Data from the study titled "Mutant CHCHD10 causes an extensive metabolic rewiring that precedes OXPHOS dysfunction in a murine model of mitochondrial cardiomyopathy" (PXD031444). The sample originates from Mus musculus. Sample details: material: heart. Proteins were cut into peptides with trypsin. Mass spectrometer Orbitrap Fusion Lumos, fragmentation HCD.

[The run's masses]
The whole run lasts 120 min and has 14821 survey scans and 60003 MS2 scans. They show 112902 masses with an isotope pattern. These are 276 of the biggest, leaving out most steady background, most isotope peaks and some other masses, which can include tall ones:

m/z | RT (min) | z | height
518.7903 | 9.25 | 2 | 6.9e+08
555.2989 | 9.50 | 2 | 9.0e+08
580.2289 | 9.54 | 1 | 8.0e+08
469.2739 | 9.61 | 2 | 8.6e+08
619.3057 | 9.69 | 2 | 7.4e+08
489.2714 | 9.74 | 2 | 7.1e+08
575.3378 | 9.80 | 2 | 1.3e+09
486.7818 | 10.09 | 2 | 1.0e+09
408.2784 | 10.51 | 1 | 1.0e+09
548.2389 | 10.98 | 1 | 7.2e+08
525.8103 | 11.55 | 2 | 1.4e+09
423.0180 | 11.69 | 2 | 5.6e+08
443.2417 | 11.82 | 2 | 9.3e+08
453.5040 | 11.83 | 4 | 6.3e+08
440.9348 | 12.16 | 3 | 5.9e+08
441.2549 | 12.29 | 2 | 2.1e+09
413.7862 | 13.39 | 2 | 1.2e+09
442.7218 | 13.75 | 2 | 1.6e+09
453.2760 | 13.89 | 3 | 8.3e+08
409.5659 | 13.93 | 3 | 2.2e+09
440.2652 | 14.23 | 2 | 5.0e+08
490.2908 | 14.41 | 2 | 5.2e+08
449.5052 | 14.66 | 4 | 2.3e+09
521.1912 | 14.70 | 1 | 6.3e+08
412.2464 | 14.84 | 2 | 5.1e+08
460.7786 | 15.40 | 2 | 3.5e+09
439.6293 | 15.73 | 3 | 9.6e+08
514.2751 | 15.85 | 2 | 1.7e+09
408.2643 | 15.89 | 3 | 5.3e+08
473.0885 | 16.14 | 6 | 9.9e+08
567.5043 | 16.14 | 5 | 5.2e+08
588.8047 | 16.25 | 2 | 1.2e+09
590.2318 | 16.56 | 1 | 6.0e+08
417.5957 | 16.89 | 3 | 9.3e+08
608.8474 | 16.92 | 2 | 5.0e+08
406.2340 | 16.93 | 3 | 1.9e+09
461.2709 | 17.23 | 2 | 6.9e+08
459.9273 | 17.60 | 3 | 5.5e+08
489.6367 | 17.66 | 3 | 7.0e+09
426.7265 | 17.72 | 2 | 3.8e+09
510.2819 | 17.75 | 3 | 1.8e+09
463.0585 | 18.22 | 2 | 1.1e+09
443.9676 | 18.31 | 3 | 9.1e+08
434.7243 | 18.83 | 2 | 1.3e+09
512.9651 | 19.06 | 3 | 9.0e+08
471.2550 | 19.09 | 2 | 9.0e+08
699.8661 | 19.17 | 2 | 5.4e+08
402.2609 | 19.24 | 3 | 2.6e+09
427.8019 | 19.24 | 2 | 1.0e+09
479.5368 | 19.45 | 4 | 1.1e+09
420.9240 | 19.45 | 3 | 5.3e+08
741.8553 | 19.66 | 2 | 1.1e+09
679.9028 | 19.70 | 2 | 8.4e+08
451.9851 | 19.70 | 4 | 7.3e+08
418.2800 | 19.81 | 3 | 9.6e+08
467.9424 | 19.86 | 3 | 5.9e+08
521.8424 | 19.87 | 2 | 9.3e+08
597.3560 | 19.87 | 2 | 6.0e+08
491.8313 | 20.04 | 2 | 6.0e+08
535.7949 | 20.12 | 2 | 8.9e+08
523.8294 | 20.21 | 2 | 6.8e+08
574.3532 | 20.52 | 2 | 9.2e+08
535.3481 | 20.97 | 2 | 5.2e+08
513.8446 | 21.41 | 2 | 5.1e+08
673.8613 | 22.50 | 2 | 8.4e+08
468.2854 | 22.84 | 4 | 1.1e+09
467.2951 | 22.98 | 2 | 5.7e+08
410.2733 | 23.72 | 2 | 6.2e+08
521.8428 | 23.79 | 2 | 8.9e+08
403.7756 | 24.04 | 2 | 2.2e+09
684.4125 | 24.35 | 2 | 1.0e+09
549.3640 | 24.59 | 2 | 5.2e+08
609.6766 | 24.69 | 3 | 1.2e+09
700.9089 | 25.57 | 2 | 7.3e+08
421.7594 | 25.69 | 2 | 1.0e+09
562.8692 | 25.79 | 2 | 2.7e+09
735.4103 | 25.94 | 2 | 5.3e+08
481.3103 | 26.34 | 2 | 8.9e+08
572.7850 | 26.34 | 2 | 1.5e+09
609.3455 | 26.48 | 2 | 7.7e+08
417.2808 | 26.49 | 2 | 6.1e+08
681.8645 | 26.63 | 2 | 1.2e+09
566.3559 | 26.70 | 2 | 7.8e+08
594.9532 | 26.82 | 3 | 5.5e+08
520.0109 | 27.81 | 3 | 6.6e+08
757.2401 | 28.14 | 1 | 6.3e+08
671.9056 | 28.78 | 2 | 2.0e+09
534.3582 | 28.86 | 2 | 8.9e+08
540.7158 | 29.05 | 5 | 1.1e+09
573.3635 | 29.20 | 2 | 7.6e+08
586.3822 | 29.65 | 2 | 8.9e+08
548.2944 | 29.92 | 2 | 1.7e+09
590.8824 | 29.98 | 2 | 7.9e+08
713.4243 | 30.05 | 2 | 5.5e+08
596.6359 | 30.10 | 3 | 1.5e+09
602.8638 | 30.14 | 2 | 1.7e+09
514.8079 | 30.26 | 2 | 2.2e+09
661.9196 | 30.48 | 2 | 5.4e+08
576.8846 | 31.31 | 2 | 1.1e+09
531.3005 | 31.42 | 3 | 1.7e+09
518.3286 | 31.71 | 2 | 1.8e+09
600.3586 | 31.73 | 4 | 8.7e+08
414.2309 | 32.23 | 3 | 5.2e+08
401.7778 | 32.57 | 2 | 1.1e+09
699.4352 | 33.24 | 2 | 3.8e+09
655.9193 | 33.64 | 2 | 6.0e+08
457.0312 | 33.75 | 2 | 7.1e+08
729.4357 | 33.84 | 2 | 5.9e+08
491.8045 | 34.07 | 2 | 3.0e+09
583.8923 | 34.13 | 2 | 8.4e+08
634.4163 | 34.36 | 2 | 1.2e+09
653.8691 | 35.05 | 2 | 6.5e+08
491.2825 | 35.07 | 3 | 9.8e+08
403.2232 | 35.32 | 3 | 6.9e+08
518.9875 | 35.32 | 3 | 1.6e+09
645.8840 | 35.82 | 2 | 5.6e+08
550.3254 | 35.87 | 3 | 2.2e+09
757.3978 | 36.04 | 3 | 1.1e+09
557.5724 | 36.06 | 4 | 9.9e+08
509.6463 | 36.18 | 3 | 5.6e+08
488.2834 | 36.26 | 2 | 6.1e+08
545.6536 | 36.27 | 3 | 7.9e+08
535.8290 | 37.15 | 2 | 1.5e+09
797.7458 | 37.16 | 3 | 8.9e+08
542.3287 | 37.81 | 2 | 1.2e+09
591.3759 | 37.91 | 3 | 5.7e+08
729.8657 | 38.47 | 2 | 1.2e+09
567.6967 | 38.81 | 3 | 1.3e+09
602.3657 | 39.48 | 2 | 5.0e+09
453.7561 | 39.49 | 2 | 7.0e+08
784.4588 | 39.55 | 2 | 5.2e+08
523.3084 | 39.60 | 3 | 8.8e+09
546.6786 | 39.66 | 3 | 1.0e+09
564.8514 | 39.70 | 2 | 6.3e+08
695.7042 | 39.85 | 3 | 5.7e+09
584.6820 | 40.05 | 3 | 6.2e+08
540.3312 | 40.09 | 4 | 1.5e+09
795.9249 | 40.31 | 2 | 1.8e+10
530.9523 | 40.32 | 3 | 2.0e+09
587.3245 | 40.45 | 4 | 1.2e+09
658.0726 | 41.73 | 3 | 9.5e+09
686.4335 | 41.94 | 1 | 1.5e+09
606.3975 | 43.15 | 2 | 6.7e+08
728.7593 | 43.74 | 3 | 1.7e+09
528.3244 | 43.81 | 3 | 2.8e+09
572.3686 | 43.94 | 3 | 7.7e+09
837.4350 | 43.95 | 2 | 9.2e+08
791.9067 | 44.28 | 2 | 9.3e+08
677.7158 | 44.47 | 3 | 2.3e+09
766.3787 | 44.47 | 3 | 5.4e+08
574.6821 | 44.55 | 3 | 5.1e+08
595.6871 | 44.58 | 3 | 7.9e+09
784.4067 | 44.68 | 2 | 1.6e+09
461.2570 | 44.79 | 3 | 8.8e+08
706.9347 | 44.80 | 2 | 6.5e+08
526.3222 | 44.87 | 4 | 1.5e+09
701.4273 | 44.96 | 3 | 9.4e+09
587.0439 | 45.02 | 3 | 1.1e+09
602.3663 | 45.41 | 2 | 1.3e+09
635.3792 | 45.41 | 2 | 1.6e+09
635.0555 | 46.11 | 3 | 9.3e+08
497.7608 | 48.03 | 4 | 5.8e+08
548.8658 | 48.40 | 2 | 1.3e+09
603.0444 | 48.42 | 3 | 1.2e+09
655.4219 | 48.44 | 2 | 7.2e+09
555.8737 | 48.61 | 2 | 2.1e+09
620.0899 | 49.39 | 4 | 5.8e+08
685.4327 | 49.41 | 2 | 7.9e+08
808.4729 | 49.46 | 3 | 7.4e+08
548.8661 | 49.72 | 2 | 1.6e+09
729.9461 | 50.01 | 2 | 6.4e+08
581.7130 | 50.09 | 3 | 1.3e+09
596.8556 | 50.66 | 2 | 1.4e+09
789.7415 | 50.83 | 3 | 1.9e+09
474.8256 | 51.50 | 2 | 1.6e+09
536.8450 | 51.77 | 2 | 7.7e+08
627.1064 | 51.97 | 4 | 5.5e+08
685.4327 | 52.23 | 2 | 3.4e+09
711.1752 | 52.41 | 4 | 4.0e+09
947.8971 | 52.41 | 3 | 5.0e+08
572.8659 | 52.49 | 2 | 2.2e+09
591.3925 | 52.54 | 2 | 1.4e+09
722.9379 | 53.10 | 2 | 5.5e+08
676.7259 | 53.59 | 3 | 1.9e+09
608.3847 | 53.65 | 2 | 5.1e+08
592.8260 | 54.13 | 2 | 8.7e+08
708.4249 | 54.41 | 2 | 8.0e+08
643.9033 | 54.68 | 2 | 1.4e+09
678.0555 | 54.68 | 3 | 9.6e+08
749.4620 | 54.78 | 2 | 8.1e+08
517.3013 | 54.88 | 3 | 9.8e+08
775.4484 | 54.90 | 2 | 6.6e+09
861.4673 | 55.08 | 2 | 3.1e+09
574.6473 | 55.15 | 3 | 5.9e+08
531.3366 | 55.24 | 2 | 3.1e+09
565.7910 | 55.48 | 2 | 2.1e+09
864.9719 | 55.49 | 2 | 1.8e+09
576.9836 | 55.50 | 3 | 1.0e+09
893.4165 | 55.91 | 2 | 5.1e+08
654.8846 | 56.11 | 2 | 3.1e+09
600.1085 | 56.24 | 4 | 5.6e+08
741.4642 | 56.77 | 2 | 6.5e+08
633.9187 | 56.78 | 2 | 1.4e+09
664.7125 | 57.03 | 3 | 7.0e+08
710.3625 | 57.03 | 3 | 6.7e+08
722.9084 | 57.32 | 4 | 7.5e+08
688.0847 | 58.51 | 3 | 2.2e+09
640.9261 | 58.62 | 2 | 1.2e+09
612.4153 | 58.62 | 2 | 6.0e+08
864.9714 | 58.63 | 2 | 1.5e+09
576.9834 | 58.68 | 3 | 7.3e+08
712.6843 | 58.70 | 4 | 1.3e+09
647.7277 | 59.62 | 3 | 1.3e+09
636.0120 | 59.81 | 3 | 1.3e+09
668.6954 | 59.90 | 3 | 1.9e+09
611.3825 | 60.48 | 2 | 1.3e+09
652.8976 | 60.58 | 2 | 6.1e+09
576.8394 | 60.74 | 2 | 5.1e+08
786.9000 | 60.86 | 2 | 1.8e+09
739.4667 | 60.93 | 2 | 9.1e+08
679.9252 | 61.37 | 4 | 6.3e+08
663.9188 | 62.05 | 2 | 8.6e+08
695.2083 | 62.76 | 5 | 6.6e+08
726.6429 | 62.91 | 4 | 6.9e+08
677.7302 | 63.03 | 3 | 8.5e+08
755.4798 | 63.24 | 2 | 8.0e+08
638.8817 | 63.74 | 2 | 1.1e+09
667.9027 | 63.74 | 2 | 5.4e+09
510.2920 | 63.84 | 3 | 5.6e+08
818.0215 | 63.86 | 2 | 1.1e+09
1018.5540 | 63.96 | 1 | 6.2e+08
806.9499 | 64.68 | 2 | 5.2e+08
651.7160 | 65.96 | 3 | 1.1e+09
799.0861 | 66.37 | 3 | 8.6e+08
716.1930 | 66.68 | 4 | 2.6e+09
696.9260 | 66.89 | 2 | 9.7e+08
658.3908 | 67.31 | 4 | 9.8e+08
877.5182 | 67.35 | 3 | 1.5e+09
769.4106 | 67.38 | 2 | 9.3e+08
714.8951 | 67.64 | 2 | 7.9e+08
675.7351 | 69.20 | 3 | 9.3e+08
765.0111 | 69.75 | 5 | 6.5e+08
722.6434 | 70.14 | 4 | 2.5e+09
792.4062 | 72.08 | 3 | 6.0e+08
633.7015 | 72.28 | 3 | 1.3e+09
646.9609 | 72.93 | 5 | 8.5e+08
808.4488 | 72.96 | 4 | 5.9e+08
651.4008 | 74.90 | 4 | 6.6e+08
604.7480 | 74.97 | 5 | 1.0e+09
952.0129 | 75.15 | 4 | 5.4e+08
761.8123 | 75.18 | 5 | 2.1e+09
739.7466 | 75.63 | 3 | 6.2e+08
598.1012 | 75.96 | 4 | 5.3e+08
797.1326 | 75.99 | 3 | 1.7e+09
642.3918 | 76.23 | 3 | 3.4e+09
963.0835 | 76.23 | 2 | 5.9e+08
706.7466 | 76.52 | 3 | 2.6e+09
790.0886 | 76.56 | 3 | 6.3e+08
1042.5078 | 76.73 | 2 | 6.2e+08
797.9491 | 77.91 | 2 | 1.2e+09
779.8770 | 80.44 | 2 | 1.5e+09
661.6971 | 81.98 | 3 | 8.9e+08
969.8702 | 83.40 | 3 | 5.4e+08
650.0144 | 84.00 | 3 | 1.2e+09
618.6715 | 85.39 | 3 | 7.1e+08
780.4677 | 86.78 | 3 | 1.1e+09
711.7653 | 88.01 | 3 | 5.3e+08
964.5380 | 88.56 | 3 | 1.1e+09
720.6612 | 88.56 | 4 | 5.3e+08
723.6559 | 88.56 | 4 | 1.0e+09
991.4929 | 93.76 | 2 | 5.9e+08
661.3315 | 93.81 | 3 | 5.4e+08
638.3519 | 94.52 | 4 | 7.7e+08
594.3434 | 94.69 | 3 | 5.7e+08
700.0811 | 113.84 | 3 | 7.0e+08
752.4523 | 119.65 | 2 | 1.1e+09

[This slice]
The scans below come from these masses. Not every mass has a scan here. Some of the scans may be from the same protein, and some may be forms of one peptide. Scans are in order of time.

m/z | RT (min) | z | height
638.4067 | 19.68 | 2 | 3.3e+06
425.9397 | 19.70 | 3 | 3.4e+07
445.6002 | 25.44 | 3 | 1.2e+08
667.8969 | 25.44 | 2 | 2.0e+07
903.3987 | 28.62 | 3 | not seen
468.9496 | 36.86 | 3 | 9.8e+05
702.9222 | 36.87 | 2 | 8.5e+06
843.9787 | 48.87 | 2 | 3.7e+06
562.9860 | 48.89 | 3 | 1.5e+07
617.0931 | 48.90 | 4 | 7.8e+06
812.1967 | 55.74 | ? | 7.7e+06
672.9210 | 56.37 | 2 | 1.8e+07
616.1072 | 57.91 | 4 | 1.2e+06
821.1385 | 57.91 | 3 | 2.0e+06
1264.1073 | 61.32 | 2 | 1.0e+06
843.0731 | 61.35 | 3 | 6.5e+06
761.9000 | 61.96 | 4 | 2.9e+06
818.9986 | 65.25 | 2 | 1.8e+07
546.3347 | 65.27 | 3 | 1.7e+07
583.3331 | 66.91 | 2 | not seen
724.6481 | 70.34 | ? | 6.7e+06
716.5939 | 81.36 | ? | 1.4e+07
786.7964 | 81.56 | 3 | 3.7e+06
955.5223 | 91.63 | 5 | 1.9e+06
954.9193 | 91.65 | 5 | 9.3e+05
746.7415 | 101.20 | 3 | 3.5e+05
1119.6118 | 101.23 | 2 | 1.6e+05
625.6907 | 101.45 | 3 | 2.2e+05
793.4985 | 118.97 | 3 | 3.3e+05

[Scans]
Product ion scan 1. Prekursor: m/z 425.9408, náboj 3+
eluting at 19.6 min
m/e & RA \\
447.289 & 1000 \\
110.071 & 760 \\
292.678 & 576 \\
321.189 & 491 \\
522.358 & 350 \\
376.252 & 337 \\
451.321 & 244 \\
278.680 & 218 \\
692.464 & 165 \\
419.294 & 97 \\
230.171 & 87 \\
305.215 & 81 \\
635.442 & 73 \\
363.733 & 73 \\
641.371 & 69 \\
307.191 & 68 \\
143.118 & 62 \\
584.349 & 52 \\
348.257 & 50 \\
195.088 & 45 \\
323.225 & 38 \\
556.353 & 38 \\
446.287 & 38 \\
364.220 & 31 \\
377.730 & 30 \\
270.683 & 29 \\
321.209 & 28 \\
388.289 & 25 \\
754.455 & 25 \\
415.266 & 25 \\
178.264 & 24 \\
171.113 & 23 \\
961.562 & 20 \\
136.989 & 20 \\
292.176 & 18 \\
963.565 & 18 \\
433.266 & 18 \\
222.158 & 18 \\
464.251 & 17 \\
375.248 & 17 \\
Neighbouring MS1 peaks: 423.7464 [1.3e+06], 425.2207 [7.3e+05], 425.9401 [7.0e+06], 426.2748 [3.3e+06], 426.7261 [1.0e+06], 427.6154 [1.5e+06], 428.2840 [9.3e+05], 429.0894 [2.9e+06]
Labelled peaks: H immonium = 110.071 | internal GL-CO = 143.118 | internal GL = 171.113 | internal HG = 195.088 | b3++ = 292.678 | intact tag = 305.215 | b4++ = 321.189 | a1 = 348.257 | b1 = 376.252 | b5++ = 377.730 | y5++ = 415.266 | a2 = 419.294 | b2 = 447.289 | y1 = 451.321 | y2 = 522.358 | a3 = 556.353 | b3 = 584.349 | y3 = 635.442 | b4 = 641.371 | y4 = 692.464 | b5 = 754.455
Proposed peptides:
* [TMTpro]-AAHGLAK[TMTpro]	very high, 99%
Source protein: Protein unc-45 homolog B (Unc45b, Q8CGY6)

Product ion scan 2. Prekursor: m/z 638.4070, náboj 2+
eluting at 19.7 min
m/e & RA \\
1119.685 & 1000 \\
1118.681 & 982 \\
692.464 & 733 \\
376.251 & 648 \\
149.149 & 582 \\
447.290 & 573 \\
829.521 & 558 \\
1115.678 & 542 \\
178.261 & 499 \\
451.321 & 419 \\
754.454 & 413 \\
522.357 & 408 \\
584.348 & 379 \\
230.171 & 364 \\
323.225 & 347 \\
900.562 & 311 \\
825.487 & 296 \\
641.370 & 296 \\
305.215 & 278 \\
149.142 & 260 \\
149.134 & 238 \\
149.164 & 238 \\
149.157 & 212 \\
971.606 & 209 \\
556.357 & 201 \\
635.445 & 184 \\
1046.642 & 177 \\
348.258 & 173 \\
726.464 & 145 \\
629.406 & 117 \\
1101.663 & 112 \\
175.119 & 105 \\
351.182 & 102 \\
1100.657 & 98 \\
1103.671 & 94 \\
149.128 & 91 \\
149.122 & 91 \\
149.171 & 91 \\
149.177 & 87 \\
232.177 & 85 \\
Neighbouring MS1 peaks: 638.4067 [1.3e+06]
Same neutral mass as scan 1, in a different charge state and at about the same time. Recurring here: scan 1's b2, b3, b4, b5, y1, y2, y3 and y4.
Labelled peaks: intact tag = 305.215 | a1 = 348.258 | b1 = 376.251 | b2 = 447.290 | y1 = 451.321 | y2 = 522.357 | a3 = 556.357 | b3 = 584.348 | parent-H2O++ = 629.406 | y3 = 635.445 | b4 = 641.370 | y4 = 692.464 | a5 = 726.464 | b5 = 754.454 | b6 = 825.487 | y5 = 829.521 | y6 = 900.562
Proposed peptides:
* [TMTpro]-AAHGLAK[TMTpro]	very high, 99%
Source protein: Protein unc-45 homolog B (Unc45b, Q8CGY6)

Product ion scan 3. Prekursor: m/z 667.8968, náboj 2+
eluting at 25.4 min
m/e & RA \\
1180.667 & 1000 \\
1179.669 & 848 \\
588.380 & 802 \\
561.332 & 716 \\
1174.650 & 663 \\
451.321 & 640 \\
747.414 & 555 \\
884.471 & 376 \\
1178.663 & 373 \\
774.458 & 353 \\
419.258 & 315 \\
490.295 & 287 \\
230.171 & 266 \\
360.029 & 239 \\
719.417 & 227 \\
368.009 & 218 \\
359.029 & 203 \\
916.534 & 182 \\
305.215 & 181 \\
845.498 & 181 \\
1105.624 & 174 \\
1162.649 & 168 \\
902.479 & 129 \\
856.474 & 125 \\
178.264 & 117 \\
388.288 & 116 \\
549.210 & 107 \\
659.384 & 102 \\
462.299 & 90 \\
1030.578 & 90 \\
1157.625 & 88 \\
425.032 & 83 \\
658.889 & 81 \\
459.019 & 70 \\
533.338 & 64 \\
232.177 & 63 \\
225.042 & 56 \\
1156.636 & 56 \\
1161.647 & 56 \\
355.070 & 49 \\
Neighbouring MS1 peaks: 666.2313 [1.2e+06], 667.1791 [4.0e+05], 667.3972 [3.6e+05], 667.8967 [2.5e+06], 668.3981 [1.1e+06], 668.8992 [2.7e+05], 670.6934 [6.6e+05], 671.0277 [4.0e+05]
Labelled peaks: intact tag = 305.215 | b1 = 419.258 | y1 = 451.321 | a2 = 462.299 | b2 = 490.295 | a3 = 533.338 | b3 = 561.332 | parent-H2O++ = 658.889 | parent-NH3++ = 659.384 | y4 = 774.458 | y5 = 845.498 | b6 = 884.471 | y6 = 916.534
Proposed peptides:
* [TMTpro]-NAAPPEK[TMTpro]	high, 85%
Source protein: Proline-serine-threonine phosphatase-interacting protein 2 (Pstpip2, Q4FJU4)

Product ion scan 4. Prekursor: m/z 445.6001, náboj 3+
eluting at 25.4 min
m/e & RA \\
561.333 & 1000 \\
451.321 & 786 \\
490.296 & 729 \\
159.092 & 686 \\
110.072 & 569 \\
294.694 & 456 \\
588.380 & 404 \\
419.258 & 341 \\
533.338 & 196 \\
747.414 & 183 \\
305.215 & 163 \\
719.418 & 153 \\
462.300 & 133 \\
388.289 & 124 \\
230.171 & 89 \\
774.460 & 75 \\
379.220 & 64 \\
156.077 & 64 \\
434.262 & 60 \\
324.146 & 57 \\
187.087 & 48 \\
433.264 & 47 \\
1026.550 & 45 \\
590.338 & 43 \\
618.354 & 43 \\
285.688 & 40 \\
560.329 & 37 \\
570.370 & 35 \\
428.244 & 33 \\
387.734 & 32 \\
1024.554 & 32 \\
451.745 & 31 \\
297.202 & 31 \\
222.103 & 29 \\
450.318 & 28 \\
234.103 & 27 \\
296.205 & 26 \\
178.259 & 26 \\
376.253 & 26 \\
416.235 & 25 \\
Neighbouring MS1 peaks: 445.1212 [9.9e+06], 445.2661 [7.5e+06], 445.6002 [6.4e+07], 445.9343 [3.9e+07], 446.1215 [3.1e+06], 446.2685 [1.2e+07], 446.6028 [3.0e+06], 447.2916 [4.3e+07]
The same neutral mass as scan 3, in a different charge state and at about the same time. Shared peaks include that scan's b1, b2, b3 and y1.
Labelled peaks: intact tag = 305.215 | b1 = 419.258 | y1 = 451.321 | a2 = 462.300 | b2 = 490.296 | a3 = 533.338 | b3 = 561.333
Proposed peptides:
* [TMTpro]-NAAPPEK[TMTpro]	high, 85%
Source protein: Proline-serine-threonine phosphatase-interacting protein 2 (Pstpip2, Q4FJU4)

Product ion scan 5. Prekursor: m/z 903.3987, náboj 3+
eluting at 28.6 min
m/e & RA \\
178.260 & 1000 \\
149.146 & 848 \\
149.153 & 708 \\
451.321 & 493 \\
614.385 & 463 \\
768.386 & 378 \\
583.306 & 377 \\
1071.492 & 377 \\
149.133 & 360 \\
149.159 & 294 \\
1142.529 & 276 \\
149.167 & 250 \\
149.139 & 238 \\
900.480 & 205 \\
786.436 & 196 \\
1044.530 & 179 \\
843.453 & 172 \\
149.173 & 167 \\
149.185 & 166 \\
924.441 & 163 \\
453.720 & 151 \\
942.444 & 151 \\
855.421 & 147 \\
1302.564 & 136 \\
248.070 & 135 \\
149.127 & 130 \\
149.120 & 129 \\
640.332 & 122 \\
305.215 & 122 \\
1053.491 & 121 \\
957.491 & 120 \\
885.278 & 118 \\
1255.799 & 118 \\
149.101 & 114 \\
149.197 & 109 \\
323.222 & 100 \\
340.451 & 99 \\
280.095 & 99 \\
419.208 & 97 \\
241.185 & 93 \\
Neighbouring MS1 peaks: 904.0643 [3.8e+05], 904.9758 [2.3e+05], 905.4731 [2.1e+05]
Labelled peaks: internal C[Carbamidomethyl]S = 248.070 | intact tag = 305.215 | y1 = 451.321 | b2 = 583.306 | y2 = 614.385 | b3 = 640.332 | b4 = 768.386 | y4 = 786.436 | y5 = 843.453 | b5 = 855.421 | y6 = 900.480 | b6-H2O = 924.441 | b6 = 942.444 | y7 = 957.491 | y8 = 1044.530 | b7-H2O = 1053.491 | b7 = 1071.492 | b8 = 1142.529 | b9 = 1302.564
Proposed peptides:
* [TMTpro]-YDGQSSEAC[Carbamidomethyl]SC[Carbamidomethyl]DSGGGGDYK[TMTpro]	very high, 99%
Source protein: Extracellular sulfatase Sulf-2 (Sulf2, Q8CFG0)

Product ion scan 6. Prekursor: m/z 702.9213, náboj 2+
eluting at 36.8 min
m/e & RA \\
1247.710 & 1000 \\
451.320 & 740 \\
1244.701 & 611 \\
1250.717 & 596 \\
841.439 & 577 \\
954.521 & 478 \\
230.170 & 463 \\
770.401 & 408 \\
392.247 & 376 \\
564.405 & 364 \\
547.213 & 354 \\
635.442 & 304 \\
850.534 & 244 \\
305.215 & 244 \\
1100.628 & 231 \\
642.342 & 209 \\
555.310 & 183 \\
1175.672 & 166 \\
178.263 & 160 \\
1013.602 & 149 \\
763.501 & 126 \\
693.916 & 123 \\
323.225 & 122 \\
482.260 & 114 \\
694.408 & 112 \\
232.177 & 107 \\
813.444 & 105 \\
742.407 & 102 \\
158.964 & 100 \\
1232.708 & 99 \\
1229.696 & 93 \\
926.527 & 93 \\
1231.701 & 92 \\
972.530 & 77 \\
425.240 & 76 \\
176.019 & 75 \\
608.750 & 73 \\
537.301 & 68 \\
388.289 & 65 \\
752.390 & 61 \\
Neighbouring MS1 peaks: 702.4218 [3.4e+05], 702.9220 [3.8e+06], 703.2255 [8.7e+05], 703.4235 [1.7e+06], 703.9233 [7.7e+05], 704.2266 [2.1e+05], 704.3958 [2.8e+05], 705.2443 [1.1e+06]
Labelled peaks: intact tag = 305.215 | b1 = 392.247 | y1 = 451.320 | b2-H2O = 537.301 | b2 = 555.310 | y2 = 564.405 | y3 = 635.442 | b3 = 642.342 | parent-H2O++ = 693.916 | parent-NH3++ = 694.408 | a4 = 742.407 | b4-H2O = 752.390 | y4 = 763.501 | b4 = 770.401 | a5 = 813.444 | b5 = 841.439 | y5 = 850.534 | a6 = 926.527 | b6 = 954.521 | y6 = 1013.602
Proposed peptides:
* [TMTpro]-SYSQALK[TMTpro]	very high, 99%
Source protein: Protein unc-45 homolog B (Unc45b, Q8CGY6)

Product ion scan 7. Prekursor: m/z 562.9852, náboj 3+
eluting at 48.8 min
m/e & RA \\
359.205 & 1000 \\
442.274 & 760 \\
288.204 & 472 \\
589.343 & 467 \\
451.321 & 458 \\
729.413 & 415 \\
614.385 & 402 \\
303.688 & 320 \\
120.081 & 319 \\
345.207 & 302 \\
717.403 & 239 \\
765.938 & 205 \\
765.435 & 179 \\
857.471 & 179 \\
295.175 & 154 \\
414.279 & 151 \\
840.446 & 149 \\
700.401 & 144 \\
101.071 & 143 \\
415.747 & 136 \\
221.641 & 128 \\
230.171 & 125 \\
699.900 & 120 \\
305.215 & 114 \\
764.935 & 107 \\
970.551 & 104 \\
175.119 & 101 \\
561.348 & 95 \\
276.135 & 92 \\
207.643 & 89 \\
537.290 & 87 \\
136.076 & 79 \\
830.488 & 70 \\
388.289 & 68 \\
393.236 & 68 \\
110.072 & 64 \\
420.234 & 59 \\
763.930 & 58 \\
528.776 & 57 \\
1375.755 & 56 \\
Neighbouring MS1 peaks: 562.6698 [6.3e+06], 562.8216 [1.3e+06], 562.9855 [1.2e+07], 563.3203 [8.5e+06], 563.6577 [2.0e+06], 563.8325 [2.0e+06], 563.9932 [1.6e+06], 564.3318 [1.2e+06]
Labelled peaks: Q immonium = 101.071 | H immonium = 110.072 | F immonium = 120.081 | Y immonium = 136.076 | b1++ = 221.641 | internal FQ = 276.135 | b2++ = 295.175 | intact tag = 305.215 | b3++ = 359.205 | a1 = 414.279 | b4++ = 415.747 | y4-H2O++ = 420.234 | b1 = 442.274 | y1 = 451.321 | b6-NH3++ = 528.776 | b6++ = 537.290 | a2 = 561.348 | b2 = 589.343 | y2 = 614.385 | b3 = 717.403 | y3 = 729.413 | b4 = 830.488 | y4-NH3 = 840.446 | y4 = 857.471 | y5 = 970.551
Proposed peptides:
* [TMTpro]-HFQLQDYK[TMTpro]	very high, 99%
Source protein: Protein unc-45 homolog B (Unc45b, Q8CGY6)

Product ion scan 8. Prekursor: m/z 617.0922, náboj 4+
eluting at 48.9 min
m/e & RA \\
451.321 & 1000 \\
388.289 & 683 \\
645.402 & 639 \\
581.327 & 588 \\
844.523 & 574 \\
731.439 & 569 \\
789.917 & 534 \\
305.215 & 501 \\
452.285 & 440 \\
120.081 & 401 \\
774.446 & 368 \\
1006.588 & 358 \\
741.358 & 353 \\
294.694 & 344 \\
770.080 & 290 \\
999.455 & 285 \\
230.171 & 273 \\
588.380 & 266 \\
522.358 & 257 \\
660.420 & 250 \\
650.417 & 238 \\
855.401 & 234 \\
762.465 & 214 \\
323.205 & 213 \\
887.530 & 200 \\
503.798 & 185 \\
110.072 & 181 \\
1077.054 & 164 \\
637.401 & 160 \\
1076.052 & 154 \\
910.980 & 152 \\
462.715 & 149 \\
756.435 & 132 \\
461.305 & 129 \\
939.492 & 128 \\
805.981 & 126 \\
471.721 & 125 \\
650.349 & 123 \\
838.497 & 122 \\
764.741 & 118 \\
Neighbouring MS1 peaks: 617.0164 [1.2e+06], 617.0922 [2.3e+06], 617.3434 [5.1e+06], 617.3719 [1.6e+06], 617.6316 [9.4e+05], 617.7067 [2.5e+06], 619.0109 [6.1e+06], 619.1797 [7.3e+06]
Labelled peaks: H immonium = 110.072 | F immonium = 120.081 | y2++ = 294.694 | intact tag = 305.215 | y3++ = 323.205 | y1 = 451.321 | b1 = 452.285 | b2 = 581.327 | y2 = 588.380 | internal GFK[TMTpro] = 637.401 | y3 = 645.402 | y6++ = 660.420 | b3 = 741.358 | y4-H2O = 756.435 | y8++ = 762.465 | y4 = 774.446 | b8++ = 789.917 | y9++ = 805.981 | b4 = 855.401 | y5 = 887.530 | b10++ = 910.980 | b11++ = 939.492 | b6 = 999.455
Proposed peptides:
* [TMTpro]-FEC[Carbamidomethyl]NSGFK[TMTpro]IEGHK[TMTpro]	very high, 99%
Source protein: Complement factor H (Cfh, P06909)

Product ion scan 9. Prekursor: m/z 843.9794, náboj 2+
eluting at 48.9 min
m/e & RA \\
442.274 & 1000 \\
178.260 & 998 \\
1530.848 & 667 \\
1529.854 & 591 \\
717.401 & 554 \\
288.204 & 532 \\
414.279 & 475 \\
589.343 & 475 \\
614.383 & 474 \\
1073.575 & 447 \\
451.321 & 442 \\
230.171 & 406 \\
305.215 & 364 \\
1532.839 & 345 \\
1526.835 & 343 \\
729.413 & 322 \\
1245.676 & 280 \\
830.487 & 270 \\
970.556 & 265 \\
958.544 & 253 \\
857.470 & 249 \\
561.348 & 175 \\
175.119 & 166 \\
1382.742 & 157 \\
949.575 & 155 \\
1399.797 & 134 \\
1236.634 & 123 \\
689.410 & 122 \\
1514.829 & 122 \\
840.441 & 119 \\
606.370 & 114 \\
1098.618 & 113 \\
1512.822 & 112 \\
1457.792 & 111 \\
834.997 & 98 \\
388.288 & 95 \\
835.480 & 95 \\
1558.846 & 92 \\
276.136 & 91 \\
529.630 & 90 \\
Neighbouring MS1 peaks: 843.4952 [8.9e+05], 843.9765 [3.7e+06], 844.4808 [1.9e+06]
The same neutral mass as scan 7, at another charge and at about the same time. Recurring here: that scan's b2, b3, b4, y1, y2, y3, y4 and y5.
Labelled peaks: internal FQ = 276.136 | intact tag = 305.215 | a1 = 414.279 | b1 = 442.274 | y1 = 451.321 | a2 = 561.348 | b2 = 589.343 | y2 = 614.383 | a3 = 689.410 | b3 = 717.401 | y3 = 729.413 | b4 = 830.487 | y4-NH3 = 840.441 | y4 = 857.470 | b5 = 958.544 | y5 = 970.556 | b6 = 1073.575 | y6 = 1098.618 | b7 = 1236.634 | y7 = 1245.676
Proposed peptides:
* [TMTpro]-HFQLQDYK[TMTpro]	very high, 99%
Source protein: Protein unc-45 homolog B (Unc45b, Q8CGY6)

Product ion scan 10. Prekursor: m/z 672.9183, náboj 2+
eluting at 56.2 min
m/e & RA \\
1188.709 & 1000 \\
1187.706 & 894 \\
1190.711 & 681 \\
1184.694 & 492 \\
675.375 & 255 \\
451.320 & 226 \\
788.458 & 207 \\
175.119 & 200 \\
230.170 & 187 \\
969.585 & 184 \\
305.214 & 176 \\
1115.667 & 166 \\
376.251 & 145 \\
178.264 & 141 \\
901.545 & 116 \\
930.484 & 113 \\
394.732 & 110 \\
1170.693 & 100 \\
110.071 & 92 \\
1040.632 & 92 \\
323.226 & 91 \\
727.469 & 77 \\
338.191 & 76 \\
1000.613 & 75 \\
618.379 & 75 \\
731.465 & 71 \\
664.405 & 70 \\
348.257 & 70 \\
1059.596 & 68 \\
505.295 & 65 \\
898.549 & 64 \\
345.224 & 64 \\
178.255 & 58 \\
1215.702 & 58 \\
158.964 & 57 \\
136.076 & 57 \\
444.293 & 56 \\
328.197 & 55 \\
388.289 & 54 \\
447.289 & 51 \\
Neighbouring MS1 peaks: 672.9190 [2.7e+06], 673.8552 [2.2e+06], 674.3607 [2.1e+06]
Labelled peaks: y1 = 175.119 | intact tag = 305.214 | y3-NH3 = 328.197 | y3 = 345.224 | a1 = 348.257 | b1 = 376.251 | y4 = 444.293 | b2 = 447.289 | parent-NH3++ = 664.405 | b4 = 675.375 | b5 = 788.458 | y8 = 898.549 | b6 = 901.545 | y9 = 969.585 | b7 = 1000.613
Proposed peptides:
* [TMTpro]-AANNLIVLGR	very high, 99%
Source protein: Protein unc-45 homolog B (Unc45b, Q8CGY6)

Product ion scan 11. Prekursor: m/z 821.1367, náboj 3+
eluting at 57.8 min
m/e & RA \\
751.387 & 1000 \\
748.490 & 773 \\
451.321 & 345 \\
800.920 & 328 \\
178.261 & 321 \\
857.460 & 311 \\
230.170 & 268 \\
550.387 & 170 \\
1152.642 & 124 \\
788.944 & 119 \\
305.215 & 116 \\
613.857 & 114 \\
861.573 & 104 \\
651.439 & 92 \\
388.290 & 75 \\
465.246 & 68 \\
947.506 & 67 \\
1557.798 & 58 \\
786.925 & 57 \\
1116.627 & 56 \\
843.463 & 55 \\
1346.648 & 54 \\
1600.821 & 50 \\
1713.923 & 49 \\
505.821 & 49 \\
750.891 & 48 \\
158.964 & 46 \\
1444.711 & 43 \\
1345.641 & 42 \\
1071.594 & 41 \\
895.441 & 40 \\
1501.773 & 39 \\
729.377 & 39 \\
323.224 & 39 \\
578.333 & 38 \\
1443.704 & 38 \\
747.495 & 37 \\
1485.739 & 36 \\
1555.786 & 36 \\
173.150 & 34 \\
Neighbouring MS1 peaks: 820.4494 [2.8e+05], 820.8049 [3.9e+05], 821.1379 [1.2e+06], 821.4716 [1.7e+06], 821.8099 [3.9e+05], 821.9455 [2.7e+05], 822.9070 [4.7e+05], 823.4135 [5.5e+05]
Labelled peaks: intact tag = 305.215 | y1 = 451.321 | b1 = 465.246 | b3++ = 505.821 | y2 = 550.387 | b2 = 578.333 | b5++ = 613.857 | y3 = 651.439 | y4 = 748.490 | b7++ = 751.387 | b8++ = 800.920 | b9++ = 857.460 | y5 = 861.573 | b11-H2O++ = 947.506 | b7 = 1501.773 | b8 = 1600.821 | b9 = 1713.923
Proposed peptides:
* [TMTpro]-C[Carbamidomethyl]IK[TMTpro]TDC[Carbamidomethyl]DVLPTVK[TMTpro]	very high, 99%
Source protein: Complement factor H (Cfh, P06909)

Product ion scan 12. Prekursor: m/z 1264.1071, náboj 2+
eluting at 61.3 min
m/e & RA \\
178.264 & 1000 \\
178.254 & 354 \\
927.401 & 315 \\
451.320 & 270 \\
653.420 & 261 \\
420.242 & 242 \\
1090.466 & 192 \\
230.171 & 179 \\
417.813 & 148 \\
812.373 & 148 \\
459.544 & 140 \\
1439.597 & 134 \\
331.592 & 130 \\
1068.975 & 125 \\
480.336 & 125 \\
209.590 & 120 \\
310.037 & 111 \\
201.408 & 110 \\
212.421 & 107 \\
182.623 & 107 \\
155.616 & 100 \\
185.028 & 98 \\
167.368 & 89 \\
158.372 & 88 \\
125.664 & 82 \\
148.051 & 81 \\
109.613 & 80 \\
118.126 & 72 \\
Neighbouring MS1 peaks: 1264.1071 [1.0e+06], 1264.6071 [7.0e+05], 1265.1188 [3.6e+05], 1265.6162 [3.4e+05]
Labelled peaks: b1 = 420.242 | y1 = 451.320 | y3 = 653.420 | b4 = 812.373 | b5 = 927.401 | b6 = 1090.466
Proposed peptides:
* [TMTpro]-DYNDDYYEESYLTTK[TMTpro]	high, 90%
Source protein: Emerin (Emd, O08579)

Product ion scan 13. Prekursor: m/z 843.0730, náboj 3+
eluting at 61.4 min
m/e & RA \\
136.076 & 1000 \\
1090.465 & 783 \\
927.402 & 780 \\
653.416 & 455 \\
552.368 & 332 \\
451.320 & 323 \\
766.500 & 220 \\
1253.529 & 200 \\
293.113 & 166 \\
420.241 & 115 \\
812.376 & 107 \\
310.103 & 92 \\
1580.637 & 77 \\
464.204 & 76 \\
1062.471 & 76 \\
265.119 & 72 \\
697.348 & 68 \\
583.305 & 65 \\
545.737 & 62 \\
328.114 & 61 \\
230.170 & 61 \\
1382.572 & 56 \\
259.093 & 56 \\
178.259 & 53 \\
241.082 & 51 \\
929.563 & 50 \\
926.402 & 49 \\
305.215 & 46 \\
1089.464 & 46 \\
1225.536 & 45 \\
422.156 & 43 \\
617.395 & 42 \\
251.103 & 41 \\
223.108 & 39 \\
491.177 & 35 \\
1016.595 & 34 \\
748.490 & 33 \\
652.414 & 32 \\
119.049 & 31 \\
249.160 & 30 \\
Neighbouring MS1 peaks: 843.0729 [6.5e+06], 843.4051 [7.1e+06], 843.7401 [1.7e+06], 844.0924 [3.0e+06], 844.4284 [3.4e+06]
Same neutral mass as scan 12, at another charge and at about the same time. The peaks in common include scan 12's b1, b4, b5, b6, y1 and y3.
Labelled peaks: Y immonium = 136.076 | internal SY-CO = 223.108 | internal EE-H2O = 241.082 | internal SY = 251.103 | internal EE = 259.093 | internal YE-CO = 265.119 | internal YE = 293.113 | intact tag = 305.215 | b1 = 420.241 | internal YEE = 422.156 | y1 = 451.320 | y2 = 552.368 | b2 = 583.305 | y3 = 653.416 | b3 = 697.348 | y4-H2O = 748.490 | y4 = 766.500 | b4 = 812.376 | b5 = 927.402 | y5 = 929.563 | y6 = 1016.595 | a6 = 1062.471 | b6 = 1090.465 | a7 = 1225.536 | b7 = 1253.529 | b8 = 1382.572 | b10-H2O = 1580.637
Proposed peptides:
* [TMTpro]-DYNDDYYEESYLTTK[TMTpro]	very high, 99%
Source protein: Emerin (Emd, O08579)

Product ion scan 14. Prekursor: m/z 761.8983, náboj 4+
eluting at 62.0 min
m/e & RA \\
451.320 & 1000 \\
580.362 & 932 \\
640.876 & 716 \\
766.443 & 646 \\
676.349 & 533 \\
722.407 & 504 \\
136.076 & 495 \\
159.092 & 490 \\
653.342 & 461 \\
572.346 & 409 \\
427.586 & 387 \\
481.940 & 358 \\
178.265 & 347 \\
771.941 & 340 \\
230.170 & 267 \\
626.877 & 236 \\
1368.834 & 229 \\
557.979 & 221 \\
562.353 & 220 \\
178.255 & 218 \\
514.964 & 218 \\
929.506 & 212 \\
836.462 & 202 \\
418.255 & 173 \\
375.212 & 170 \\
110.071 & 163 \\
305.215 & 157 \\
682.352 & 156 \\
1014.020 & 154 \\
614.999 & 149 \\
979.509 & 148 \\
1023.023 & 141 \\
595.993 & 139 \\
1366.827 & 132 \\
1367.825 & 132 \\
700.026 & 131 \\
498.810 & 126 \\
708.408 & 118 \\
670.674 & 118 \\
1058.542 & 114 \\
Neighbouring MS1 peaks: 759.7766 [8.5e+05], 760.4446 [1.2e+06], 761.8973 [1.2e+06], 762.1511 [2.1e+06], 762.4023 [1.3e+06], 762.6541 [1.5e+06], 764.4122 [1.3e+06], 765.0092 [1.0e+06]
Labelled peaks: H immonium = 110.071 | Y immonium = 136.076 | W immonium = 159.092 | intact tag = 305.215 | y3-NH3++ = 375.212 | b5+++ = 427.586 | y1 = 451.320 | b6+++ = 481.940 | b3++ = 498.810 | b7+++ = 514.964 | b8+++ = 557.979 | y2-H2O = 562.353 | b4++ = 572.346 | y2 = 580.362 | b9+++ = 595.993 | b10+++ = 614.999 | b5++ = 640.876 | b11+++ = 653.342 | b12+++ = 682.352 | b6++ = 722.407 | y3 = 766.443 | b7++ = 771.941 | b8++ = 836.462 | y4 = 929.506 | b11++ = 979.509 | b12-H2O++ = 1014.020 | b12++ = 1023.023 | b13++ = 1058.542
Proposed peptides:
* [TMTpro]-K[TMTpro]C[Carbamidomethyl]VFHYVENGDSAYWEK[TMTpro]	very high, 99%
Source protein: Complement factor H (Cfh, P06909)

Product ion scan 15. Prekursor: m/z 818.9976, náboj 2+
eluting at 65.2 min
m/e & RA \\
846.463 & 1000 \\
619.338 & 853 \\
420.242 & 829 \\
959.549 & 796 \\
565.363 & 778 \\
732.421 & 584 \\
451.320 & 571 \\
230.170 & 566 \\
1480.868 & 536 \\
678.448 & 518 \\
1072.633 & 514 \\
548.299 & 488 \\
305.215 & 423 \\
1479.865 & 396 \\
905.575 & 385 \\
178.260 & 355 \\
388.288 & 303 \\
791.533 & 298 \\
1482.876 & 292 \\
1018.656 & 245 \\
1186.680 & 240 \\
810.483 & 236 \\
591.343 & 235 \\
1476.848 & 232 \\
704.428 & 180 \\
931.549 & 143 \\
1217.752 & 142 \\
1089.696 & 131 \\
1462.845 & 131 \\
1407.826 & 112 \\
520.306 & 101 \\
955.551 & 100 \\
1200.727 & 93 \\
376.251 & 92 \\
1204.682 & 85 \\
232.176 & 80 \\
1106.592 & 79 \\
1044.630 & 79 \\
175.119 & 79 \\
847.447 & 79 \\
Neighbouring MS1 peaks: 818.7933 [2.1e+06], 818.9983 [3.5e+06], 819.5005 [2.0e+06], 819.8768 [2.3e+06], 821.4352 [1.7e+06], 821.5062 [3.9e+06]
Labelled peaks: intact tag = 305.215 | b1 = 420.242 | y1 = 451.320 | a2 = 520.306 | b2 = 548.299 | y2 = 565.363 | a3 = 591.343 | b3 = 619.338 | y3 = 678.448 | a4 = 704.428 | b4 = 732.421 | y4 = 791.533 | parent-NH3++ = 810.483 | b5 = 846.463 | y5 = 905.575 | a6 = 931.549 | b6 = 959.549 | y6 = 1018.656 | a7 = 1044.630 | b7 = 1072.633 | y7 = 1089.696 | b8 = 1186.680 | y8-NH3 = 1200.727 | y8 = 1217.752
Proposed peptides:
* [TMTpro]-DQALNLLNK[TMTpro]	very high, 99%
Source protein: Protein unc-45 homolog B (Unc45b, Q8CGY6)

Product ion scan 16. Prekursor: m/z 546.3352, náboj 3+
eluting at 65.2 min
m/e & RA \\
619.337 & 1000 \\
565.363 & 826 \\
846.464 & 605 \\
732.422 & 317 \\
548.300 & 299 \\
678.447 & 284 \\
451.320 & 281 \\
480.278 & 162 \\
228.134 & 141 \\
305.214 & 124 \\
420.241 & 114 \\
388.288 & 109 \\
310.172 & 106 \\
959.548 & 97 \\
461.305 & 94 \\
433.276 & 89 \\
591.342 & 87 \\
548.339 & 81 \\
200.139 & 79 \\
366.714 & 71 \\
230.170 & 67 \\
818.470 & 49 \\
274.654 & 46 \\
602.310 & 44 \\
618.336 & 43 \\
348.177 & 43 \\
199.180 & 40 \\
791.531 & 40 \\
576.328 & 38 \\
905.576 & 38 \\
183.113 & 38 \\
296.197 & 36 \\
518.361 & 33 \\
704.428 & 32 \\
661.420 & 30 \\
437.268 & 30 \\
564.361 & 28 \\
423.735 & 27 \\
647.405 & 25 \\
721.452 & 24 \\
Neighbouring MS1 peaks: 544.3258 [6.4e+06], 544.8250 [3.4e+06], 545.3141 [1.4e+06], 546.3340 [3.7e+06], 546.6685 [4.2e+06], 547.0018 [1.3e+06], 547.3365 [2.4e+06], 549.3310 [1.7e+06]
Same neutral mass as scan 15, at another charge and at about the same time. Recurring here: that scan's b4, b5, b6, y1, y2, y3, y4 and y5.
Labelled peaks: internal LN-CO = 200.139 | internal LN = 228.134 | intact tag = 305.214 | b1 = 420.241 | y1 = 451.320 | b2 = 548.300 | y2-NH3 = 548.339 | y2 = 565.363 | a3 = 591.342 | b3-NH3 = 602.310 | b3 = 619.337 | y3-NH3 = 661.420 | y3 = 678.447 | a4 = 704.428 | b4 = 732.422 | y4 = 791.531 | a5 = 818.470 | b5 = 846.464 | y5 = 905.576 | b6 = 959.548
Proposed peptides:
* [TMTpro]-DQALNLLNK[TMTpro]	very high, 99%
Source protein: Protein unc-45 homolog B (Unc45b, Q8CGY6)

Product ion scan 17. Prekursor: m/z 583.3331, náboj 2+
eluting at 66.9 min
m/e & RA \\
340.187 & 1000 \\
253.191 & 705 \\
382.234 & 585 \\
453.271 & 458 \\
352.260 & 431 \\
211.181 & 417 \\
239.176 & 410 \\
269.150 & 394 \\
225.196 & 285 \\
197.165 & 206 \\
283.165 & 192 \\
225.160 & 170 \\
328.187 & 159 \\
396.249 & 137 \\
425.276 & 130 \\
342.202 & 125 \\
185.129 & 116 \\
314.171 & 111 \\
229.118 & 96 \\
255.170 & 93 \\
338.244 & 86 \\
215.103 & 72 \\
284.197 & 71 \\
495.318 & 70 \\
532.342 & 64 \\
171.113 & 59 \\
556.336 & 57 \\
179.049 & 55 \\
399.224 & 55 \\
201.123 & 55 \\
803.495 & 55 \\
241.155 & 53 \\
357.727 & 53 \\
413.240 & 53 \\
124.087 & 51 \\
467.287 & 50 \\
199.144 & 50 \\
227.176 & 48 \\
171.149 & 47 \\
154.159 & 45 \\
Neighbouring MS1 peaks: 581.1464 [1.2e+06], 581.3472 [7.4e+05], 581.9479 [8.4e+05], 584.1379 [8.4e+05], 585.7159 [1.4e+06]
Labelled peaks: y1 = 179.049 | b3 = 532.342 | b6 = 803.495
Proposed peptides:
* [TMTpro]-AGVISALAC[Carbamidomethyl]	very low, 25%
Source protein: Protein unc-45 homolog B (Unc45b, Q8CGY6), if the peptide is right

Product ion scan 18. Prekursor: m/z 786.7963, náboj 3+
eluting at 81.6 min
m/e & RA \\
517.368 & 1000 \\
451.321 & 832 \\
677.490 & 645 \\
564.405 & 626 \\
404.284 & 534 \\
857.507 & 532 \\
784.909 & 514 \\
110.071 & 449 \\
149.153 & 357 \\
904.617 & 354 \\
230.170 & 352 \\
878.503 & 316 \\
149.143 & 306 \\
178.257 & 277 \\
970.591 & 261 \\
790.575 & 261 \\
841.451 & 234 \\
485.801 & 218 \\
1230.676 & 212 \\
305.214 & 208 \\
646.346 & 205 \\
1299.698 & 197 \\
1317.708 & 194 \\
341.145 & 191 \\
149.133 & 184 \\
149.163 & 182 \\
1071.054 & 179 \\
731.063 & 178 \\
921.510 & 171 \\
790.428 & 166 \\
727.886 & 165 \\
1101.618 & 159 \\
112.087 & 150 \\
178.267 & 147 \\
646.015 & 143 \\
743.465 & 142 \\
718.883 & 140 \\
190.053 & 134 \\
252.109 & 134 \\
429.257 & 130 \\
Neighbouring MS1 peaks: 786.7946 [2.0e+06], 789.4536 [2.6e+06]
Labelled peaks: H immonium = 110.071 | internal HN = 252.109 | intact tag = 305.214 | internal PEN = 341.145 | b1 = 404.284 | y1 = 451.321 | b2 = 517.368 | y2 = 564.405 | y3 = 677.490 | b10-H2O++ = 718.883 | b10++ = 727.886 | b4 = 743.465 | b11++ = 784.909 | y4 = 790.575 | b12++ = 841.451 | b5 = 857.507 | y5 = 904.617 | y13++ = 921.510 | b6 = 970.591 | b8 = 1230.676 | b9-H2O = 1299.698 | b9 = 1317.708
Proposed peptides:
* [TMTpro]-VIPENIMESHNIILK[TMTpro]	very high, 99%
Source protein: Complement factor H (Cfh, P06909)

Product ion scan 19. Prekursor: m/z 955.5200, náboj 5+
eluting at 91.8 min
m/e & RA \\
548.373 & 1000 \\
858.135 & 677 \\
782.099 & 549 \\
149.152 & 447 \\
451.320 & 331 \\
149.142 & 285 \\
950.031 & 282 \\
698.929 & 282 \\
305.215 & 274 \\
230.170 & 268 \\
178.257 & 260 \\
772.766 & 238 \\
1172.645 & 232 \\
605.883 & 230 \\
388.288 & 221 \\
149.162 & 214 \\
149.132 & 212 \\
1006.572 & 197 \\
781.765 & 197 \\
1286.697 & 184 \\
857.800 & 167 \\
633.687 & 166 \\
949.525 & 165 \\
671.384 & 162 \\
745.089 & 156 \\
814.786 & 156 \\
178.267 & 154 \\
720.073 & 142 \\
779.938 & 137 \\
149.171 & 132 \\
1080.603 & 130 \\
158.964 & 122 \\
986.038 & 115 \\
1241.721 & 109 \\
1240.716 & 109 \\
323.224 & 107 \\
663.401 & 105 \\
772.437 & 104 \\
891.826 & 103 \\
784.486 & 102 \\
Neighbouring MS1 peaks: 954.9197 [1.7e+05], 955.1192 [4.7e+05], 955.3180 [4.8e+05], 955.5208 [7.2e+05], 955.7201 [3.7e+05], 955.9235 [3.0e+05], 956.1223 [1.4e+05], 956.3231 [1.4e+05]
Labelled peaks: intact tag = 305.215 | y1 = 451.320 | y2 = 548.373 | y5++ = 605.883 | internal TEK[TMTpro] = 663.401 | y6++ = 698.929 | b12+++ = 720.073 | b7++ = 779.938 | b14+++ = 781.765 | b14+++ iso1 = 782.099 | b15+++ = 814.786 | b16+++ = 857.800 | b16+++ iso1 = 858.135 | b10++ = 949.525 | b10++ iso1 = 950.031 | y11++ = 986.038
Proposed peptides:
* [TMTpro]-VRYEC[Carbamidomethyl]NK[TMTpro]PLELFGQVEVMC[Carbamidomethyl]EN[Deamidated]GIWTEK[TMTpro]PK[TMTpro] selected as M+2	low, 40%
* [TMTpro]-VRYEC[Carbamidomethyl]NK[TMTpro]PLELFGQVEVMC[Carbamidomethyl]ENGIWTEK[TMTpro]PK[TMTpro] selected as M+3	very low, 25%
* [TMTpro]-VRYEC[Carbamidomethyl]NK[TMTpro]PLELFGQ[Deamidated]VEVMC[Carbamidomethyl]ENGIWTEK[TMTpro]PK[TMTpro] selected as M+2	very low, 20%
The 1 Da shift has two readings: isotope or deamidation.
Source protein: Complement factor H (Cfh, P06909)

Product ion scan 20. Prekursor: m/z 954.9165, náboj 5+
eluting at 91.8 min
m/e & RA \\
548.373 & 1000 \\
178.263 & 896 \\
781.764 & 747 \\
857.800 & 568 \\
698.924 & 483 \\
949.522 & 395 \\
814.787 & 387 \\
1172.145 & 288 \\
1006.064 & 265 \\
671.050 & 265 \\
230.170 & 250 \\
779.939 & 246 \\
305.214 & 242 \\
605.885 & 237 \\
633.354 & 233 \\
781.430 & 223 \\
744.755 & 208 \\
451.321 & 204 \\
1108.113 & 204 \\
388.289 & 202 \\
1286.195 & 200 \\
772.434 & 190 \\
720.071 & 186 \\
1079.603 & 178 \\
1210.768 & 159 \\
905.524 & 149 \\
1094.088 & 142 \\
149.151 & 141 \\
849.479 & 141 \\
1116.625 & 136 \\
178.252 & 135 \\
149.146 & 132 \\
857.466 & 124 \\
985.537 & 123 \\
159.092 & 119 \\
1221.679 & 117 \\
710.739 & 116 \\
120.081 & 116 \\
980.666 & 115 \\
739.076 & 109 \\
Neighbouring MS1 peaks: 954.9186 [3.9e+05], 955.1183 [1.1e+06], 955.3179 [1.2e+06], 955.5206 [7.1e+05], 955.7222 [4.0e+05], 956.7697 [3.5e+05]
Labelled peaks: F immonium = 120.081 | W immonium = 159.092 | intact tag = 305.214 | y1 = 451.321 | y2 = 548.373 | y5++ = 605.885 | b10+++ = 633.354 | b11+++ = 671.050 | y6++ = 698.924 | b12+++ = 720.071 | b13+++ = 739.076 | b7++ = 779.939 | b14+++ = 781.764 | b15+++ = 814.787 | internal WTEK[TMTpro] = 849.479 | b16+++ = 857.800 | y10++ = 905.524 | b10++ = 949.522 | y3 = 980.666 | y11++ = 985.537 | b11++ = 1006.064 | b12++ = 1079.603 | b13++ = 1108.113 | b14++ = 1172.145 | y5 = 1210.768 | b15++ = 1221.679 | b16++ = 1286.195
Proposed peptides:
* [TMTpro]-VRYEC[Carbamidomethyl]NK[TMTpro]PLELFGQVEVMC[Carbamidomethyl]ENGIWTEK[TMTpro]PK[TMTpro]	very high, 99%
Source protein: Complement factor H (Cfh, P06909)

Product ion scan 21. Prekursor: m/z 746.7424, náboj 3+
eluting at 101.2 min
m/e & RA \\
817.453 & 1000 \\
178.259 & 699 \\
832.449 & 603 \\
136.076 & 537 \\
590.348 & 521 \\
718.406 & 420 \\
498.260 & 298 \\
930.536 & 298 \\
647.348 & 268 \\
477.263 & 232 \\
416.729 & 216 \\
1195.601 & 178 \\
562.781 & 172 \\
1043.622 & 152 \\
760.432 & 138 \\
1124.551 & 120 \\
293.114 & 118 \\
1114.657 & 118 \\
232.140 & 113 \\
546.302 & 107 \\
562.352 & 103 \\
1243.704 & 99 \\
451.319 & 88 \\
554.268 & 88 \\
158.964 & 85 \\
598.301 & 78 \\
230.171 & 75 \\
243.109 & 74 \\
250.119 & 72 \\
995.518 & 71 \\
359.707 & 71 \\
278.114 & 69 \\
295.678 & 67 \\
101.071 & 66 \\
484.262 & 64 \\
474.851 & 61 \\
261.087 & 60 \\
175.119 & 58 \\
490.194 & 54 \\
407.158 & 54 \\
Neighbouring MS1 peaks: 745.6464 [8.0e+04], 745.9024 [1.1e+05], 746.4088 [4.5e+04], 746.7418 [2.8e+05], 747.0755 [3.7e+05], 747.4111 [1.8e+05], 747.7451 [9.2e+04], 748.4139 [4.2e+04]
Labelled peaks: Q immonium = 101.071 | Y immonium = 136.076 | y1 = 175.119 | y2 = 232.140 | internal QN = 243.109 | internal NY-CO = 250.119 | internal NY = 278.114 | internal YE = 293.114 | internal NYE = 407.158 | b2 = 477.263 | y5 = 546.302 | a3 = 562.352 | b3 = 590.348 | y6 = 647.348 | b4 = 718.406 | y7 = 760.432 | y8 = 817.453 | b5 = 832.449 | y9 = 930.536 | b6 = 995.518 | y10 = 1043.622 | y11 = 1114.657 | b7 = 1124.551 | b8 = 1195.601 | y12 = 1243.704
Proposed peptides:
* [TMTpro]-DGLQNYEALLGLTNLSGR	very high, 99%
Source protein: Protein unc-45 homolog B (Unc45b, Q8CGY6)

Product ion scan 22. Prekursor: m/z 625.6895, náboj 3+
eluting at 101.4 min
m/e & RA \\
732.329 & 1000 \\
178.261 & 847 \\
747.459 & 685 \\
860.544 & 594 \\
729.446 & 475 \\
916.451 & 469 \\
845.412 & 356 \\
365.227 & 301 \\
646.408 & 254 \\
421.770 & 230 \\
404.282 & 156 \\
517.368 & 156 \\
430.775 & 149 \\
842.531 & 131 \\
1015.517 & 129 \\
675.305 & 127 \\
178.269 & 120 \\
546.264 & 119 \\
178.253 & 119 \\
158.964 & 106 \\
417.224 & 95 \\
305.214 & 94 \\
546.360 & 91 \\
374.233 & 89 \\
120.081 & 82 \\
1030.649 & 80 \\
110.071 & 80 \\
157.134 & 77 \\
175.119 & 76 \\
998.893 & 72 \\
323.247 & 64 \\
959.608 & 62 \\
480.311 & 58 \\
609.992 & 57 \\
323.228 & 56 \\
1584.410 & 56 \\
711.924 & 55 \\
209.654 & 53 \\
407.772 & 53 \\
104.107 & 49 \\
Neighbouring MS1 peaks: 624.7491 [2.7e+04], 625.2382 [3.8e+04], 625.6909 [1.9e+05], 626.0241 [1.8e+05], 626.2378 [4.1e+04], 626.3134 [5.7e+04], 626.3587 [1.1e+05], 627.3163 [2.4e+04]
Labelled peaks: y1 = 175.119 | intact tag = 305.214 | b1 = 404.282 | y3 = 417.224 | b2 = 517.368 | y4 = 546.264 | b3 = 646.408 | y5 = 675.305 | b4-H2O = 729.446 | y6 = 732.329 | b4 = 747.459 | b5-H2O = 842.531 | y7 = 845.412 | b5 = 860.544 | y8 = 916.451 | b6 = 959.608 | y9 = 1015.517 | b7 = 1030.649
Proposed peptides:
* [TMTpro]-VLETLVALGEEQNR	very high, 99%
Source protein: HEAT repeat-containing protein 5B (Heatr5b, Q8C547)

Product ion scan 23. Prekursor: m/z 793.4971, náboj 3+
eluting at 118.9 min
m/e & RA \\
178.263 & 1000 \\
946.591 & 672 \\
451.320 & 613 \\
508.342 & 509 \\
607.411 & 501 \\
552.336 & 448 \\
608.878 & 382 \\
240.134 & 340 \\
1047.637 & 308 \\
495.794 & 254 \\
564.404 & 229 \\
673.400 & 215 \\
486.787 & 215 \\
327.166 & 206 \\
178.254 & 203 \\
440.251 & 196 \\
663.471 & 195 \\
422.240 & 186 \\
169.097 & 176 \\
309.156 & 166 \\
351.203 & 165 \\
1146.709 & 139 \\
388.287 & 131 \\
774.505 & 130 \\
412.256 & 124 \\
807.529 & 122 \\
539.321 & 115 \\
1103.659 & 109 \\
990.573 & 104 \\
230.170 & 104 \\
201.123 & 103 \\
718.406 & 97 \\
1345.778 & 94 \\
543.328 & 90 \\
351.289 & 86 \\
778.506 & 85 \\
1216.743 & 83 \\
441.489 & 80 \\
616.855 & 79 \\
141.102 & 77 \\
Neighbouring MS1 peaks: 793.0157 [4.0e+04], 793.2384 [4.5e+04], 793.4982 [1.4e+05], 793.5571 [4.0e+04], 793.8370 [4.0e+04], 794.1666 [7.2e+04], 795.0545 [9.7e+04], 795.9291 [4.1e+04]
Labelled peaks: internal TV = 201.123 | y1 = 451.320 | b6-H2O++ = 486.787 | b6++ = 495.794 | y2 = 508.342 | b7-H2O++ = 543.328 | b7++ = 552.336 | y3 = 607.411 | b8++ = 608.878 | b9++ = 673.400 | b4 = 774.505 | y5 = 807.529 | b6 = 990.573 | b7 = 1103.659 | b8 = 1216.743 | b9 = 1345.778
Proposed peptides:
* [TMTpro]-KLVESELLEILTVVGK[TMTpro]	moderate, 80%
* K[TMTpro]LVESELLEILTVVGK[TMTpro]	very low, 15%
Positional isomers that this scan does not fully resolve.
Source protein: Protein unc-45 homolog B (Unc45b, Q8CGY6)

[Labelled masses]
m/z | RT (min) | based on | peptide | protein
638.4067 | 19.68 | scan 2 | [TMTpro]-AAHGLAK[TMTpro] | Unc45b
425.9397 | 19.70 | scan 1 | [TMTpro]-AAHGLAK[TMTpro] | Unc45b
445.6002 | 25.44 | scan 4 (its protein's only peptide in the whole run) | [TMTpro]-NAAPPEK[TMTpro] | Pstpip2 (rests on one peptide)
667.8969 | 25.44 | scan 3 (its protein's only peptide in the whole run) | [TMTpro]-NAAPPEK[TMTpro] | Pstpip2 (rests on one peptide)
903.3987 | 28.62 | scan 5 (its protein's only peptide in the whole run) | [TMTpro]-YDGQSSEAC[Carbamidomethyl]SC[Carbamidomethyl]DSGGGGDYK[TMTpro] | Sulf2 (rests on one peptide)
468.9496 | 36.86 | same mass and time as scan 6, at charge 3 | [TMTpro]-SYSQALK[TMTpro] | Unc45b
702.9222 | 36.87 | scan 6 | [TMTpro]-SYSQALK[TMTpro] | Unc45b
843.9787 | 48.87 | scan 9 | [TMTpro]-HFQLQDYK[TMTpro] | Unc45b
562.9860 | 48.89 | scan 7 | [TMTpro]-HFQLQDYK[TMTpro] | Unc45b
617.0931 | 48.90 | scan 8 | [TMTpro]-FEC[Carbamidomethyl]NSGFK[TMTpro]IEGHK[TMTpro] | Cfh
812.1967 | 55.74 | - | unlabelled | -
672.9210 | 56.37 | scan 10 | [TMTpro]-AANNLIVLGR | Unc45b
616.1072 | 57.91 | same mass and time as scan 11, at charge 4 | [TMTpro]-C[Carbamidomethyl]IK[TMTpro]TDC[Carbamidomethyl]DVLPTVK[TMTpro] | Cfh
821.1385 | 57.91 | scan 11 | [TMTpro]-C[Carbamidomethyl]IK[TMTpro]TDC[Carbamidomethyl]DVLPTVK[TMTpro] | Cfh
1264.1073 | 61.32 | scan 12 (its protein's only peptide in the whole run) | [TMTpro]-DYNDDYYEESYLTTK[TMTpro] | Emd (rests on one peptide)
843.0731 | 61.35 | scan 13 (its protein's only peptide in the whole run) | [TMTpro]-DYNDDYYEESYLTTK[TMTpro] | Emd (rests on one peptide)
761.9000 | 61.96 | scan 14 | [TMTpro]-K[TMTpro]C[Carbamidomethyl]VFHYVENGDSAYWEK[TMTpro] | Cfh
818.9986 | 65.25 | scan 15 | [TMTpro]-DQALNLLNK[TMTpro] | Unc45b
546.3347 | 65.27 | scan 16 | [TMTpro]-DQALNLLNK[TMTpro] | Unc45b
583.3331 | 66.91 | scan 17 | [TMTpro]-AGVISALAC[Carbamidomethyl] (only a guess) | Unc45b, if the peptide is right
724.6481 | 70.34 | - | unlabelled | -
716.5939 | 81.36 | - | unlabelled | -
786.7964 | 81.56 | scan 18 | [TMTpro]-VIPENIMESHNIILK[TMTpro] | Cfh
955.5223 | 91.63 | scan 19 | [TMTpro]-VRYEC[Carbamidomethyl]NK[TMTpro]PLELFGQVEVMC[Carbamidomethyl]EN[Deamidated]GIWTEK[TMTpro]PK[TMTpro] selected as M+2 (uncertain) | Cfh
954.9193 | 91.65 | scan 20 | [TMTpro]-VRYEC[Carbamidomethyl]NK[TMTpro]PLELFGQVEVMC[Carbamidomethyl]ENGIWTEK[TMTpro]PK[TMTpro] | Cfh
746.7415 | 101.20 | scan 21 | [TMTpro]-DGLQNYEALLGLTNLSGR | Unc45b
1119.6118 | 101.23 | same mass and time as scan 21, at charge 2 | [TMTpro]-DGLQNYEALLGLTNLSGR | Unc45b
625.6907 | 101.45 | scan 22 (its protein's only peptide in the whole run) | [TMTpro]-VLETLVALGEEQNR | Heatr5b (rests on one peptide)
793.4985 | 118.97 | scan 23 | [TMTpro]-KLVESELLEILTVVGK[TMTpro] (site uncertain) | Unc45b

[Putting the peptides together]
- Scans 1, 2, 6, 7, 9, 10, 15, 16, 21 and 23: 7 peptides of Protein unc-45 homolog B (Unc45b, Q8CGY6). These scans cover residues 16-23, 28-34, 158-167, 297-305, 694-700, 732-749 and 885-900 of its 931 residues. Scan 17 may belong here too.
- Scans 8, 11, 14, 18, 19 and 20: 5 peptides of Complement factor H (Cfh, P06909). These scans cover residues 176-188, 388-404, 989-1001, 1078-1106 and 1173-1187 of its 1234 residues.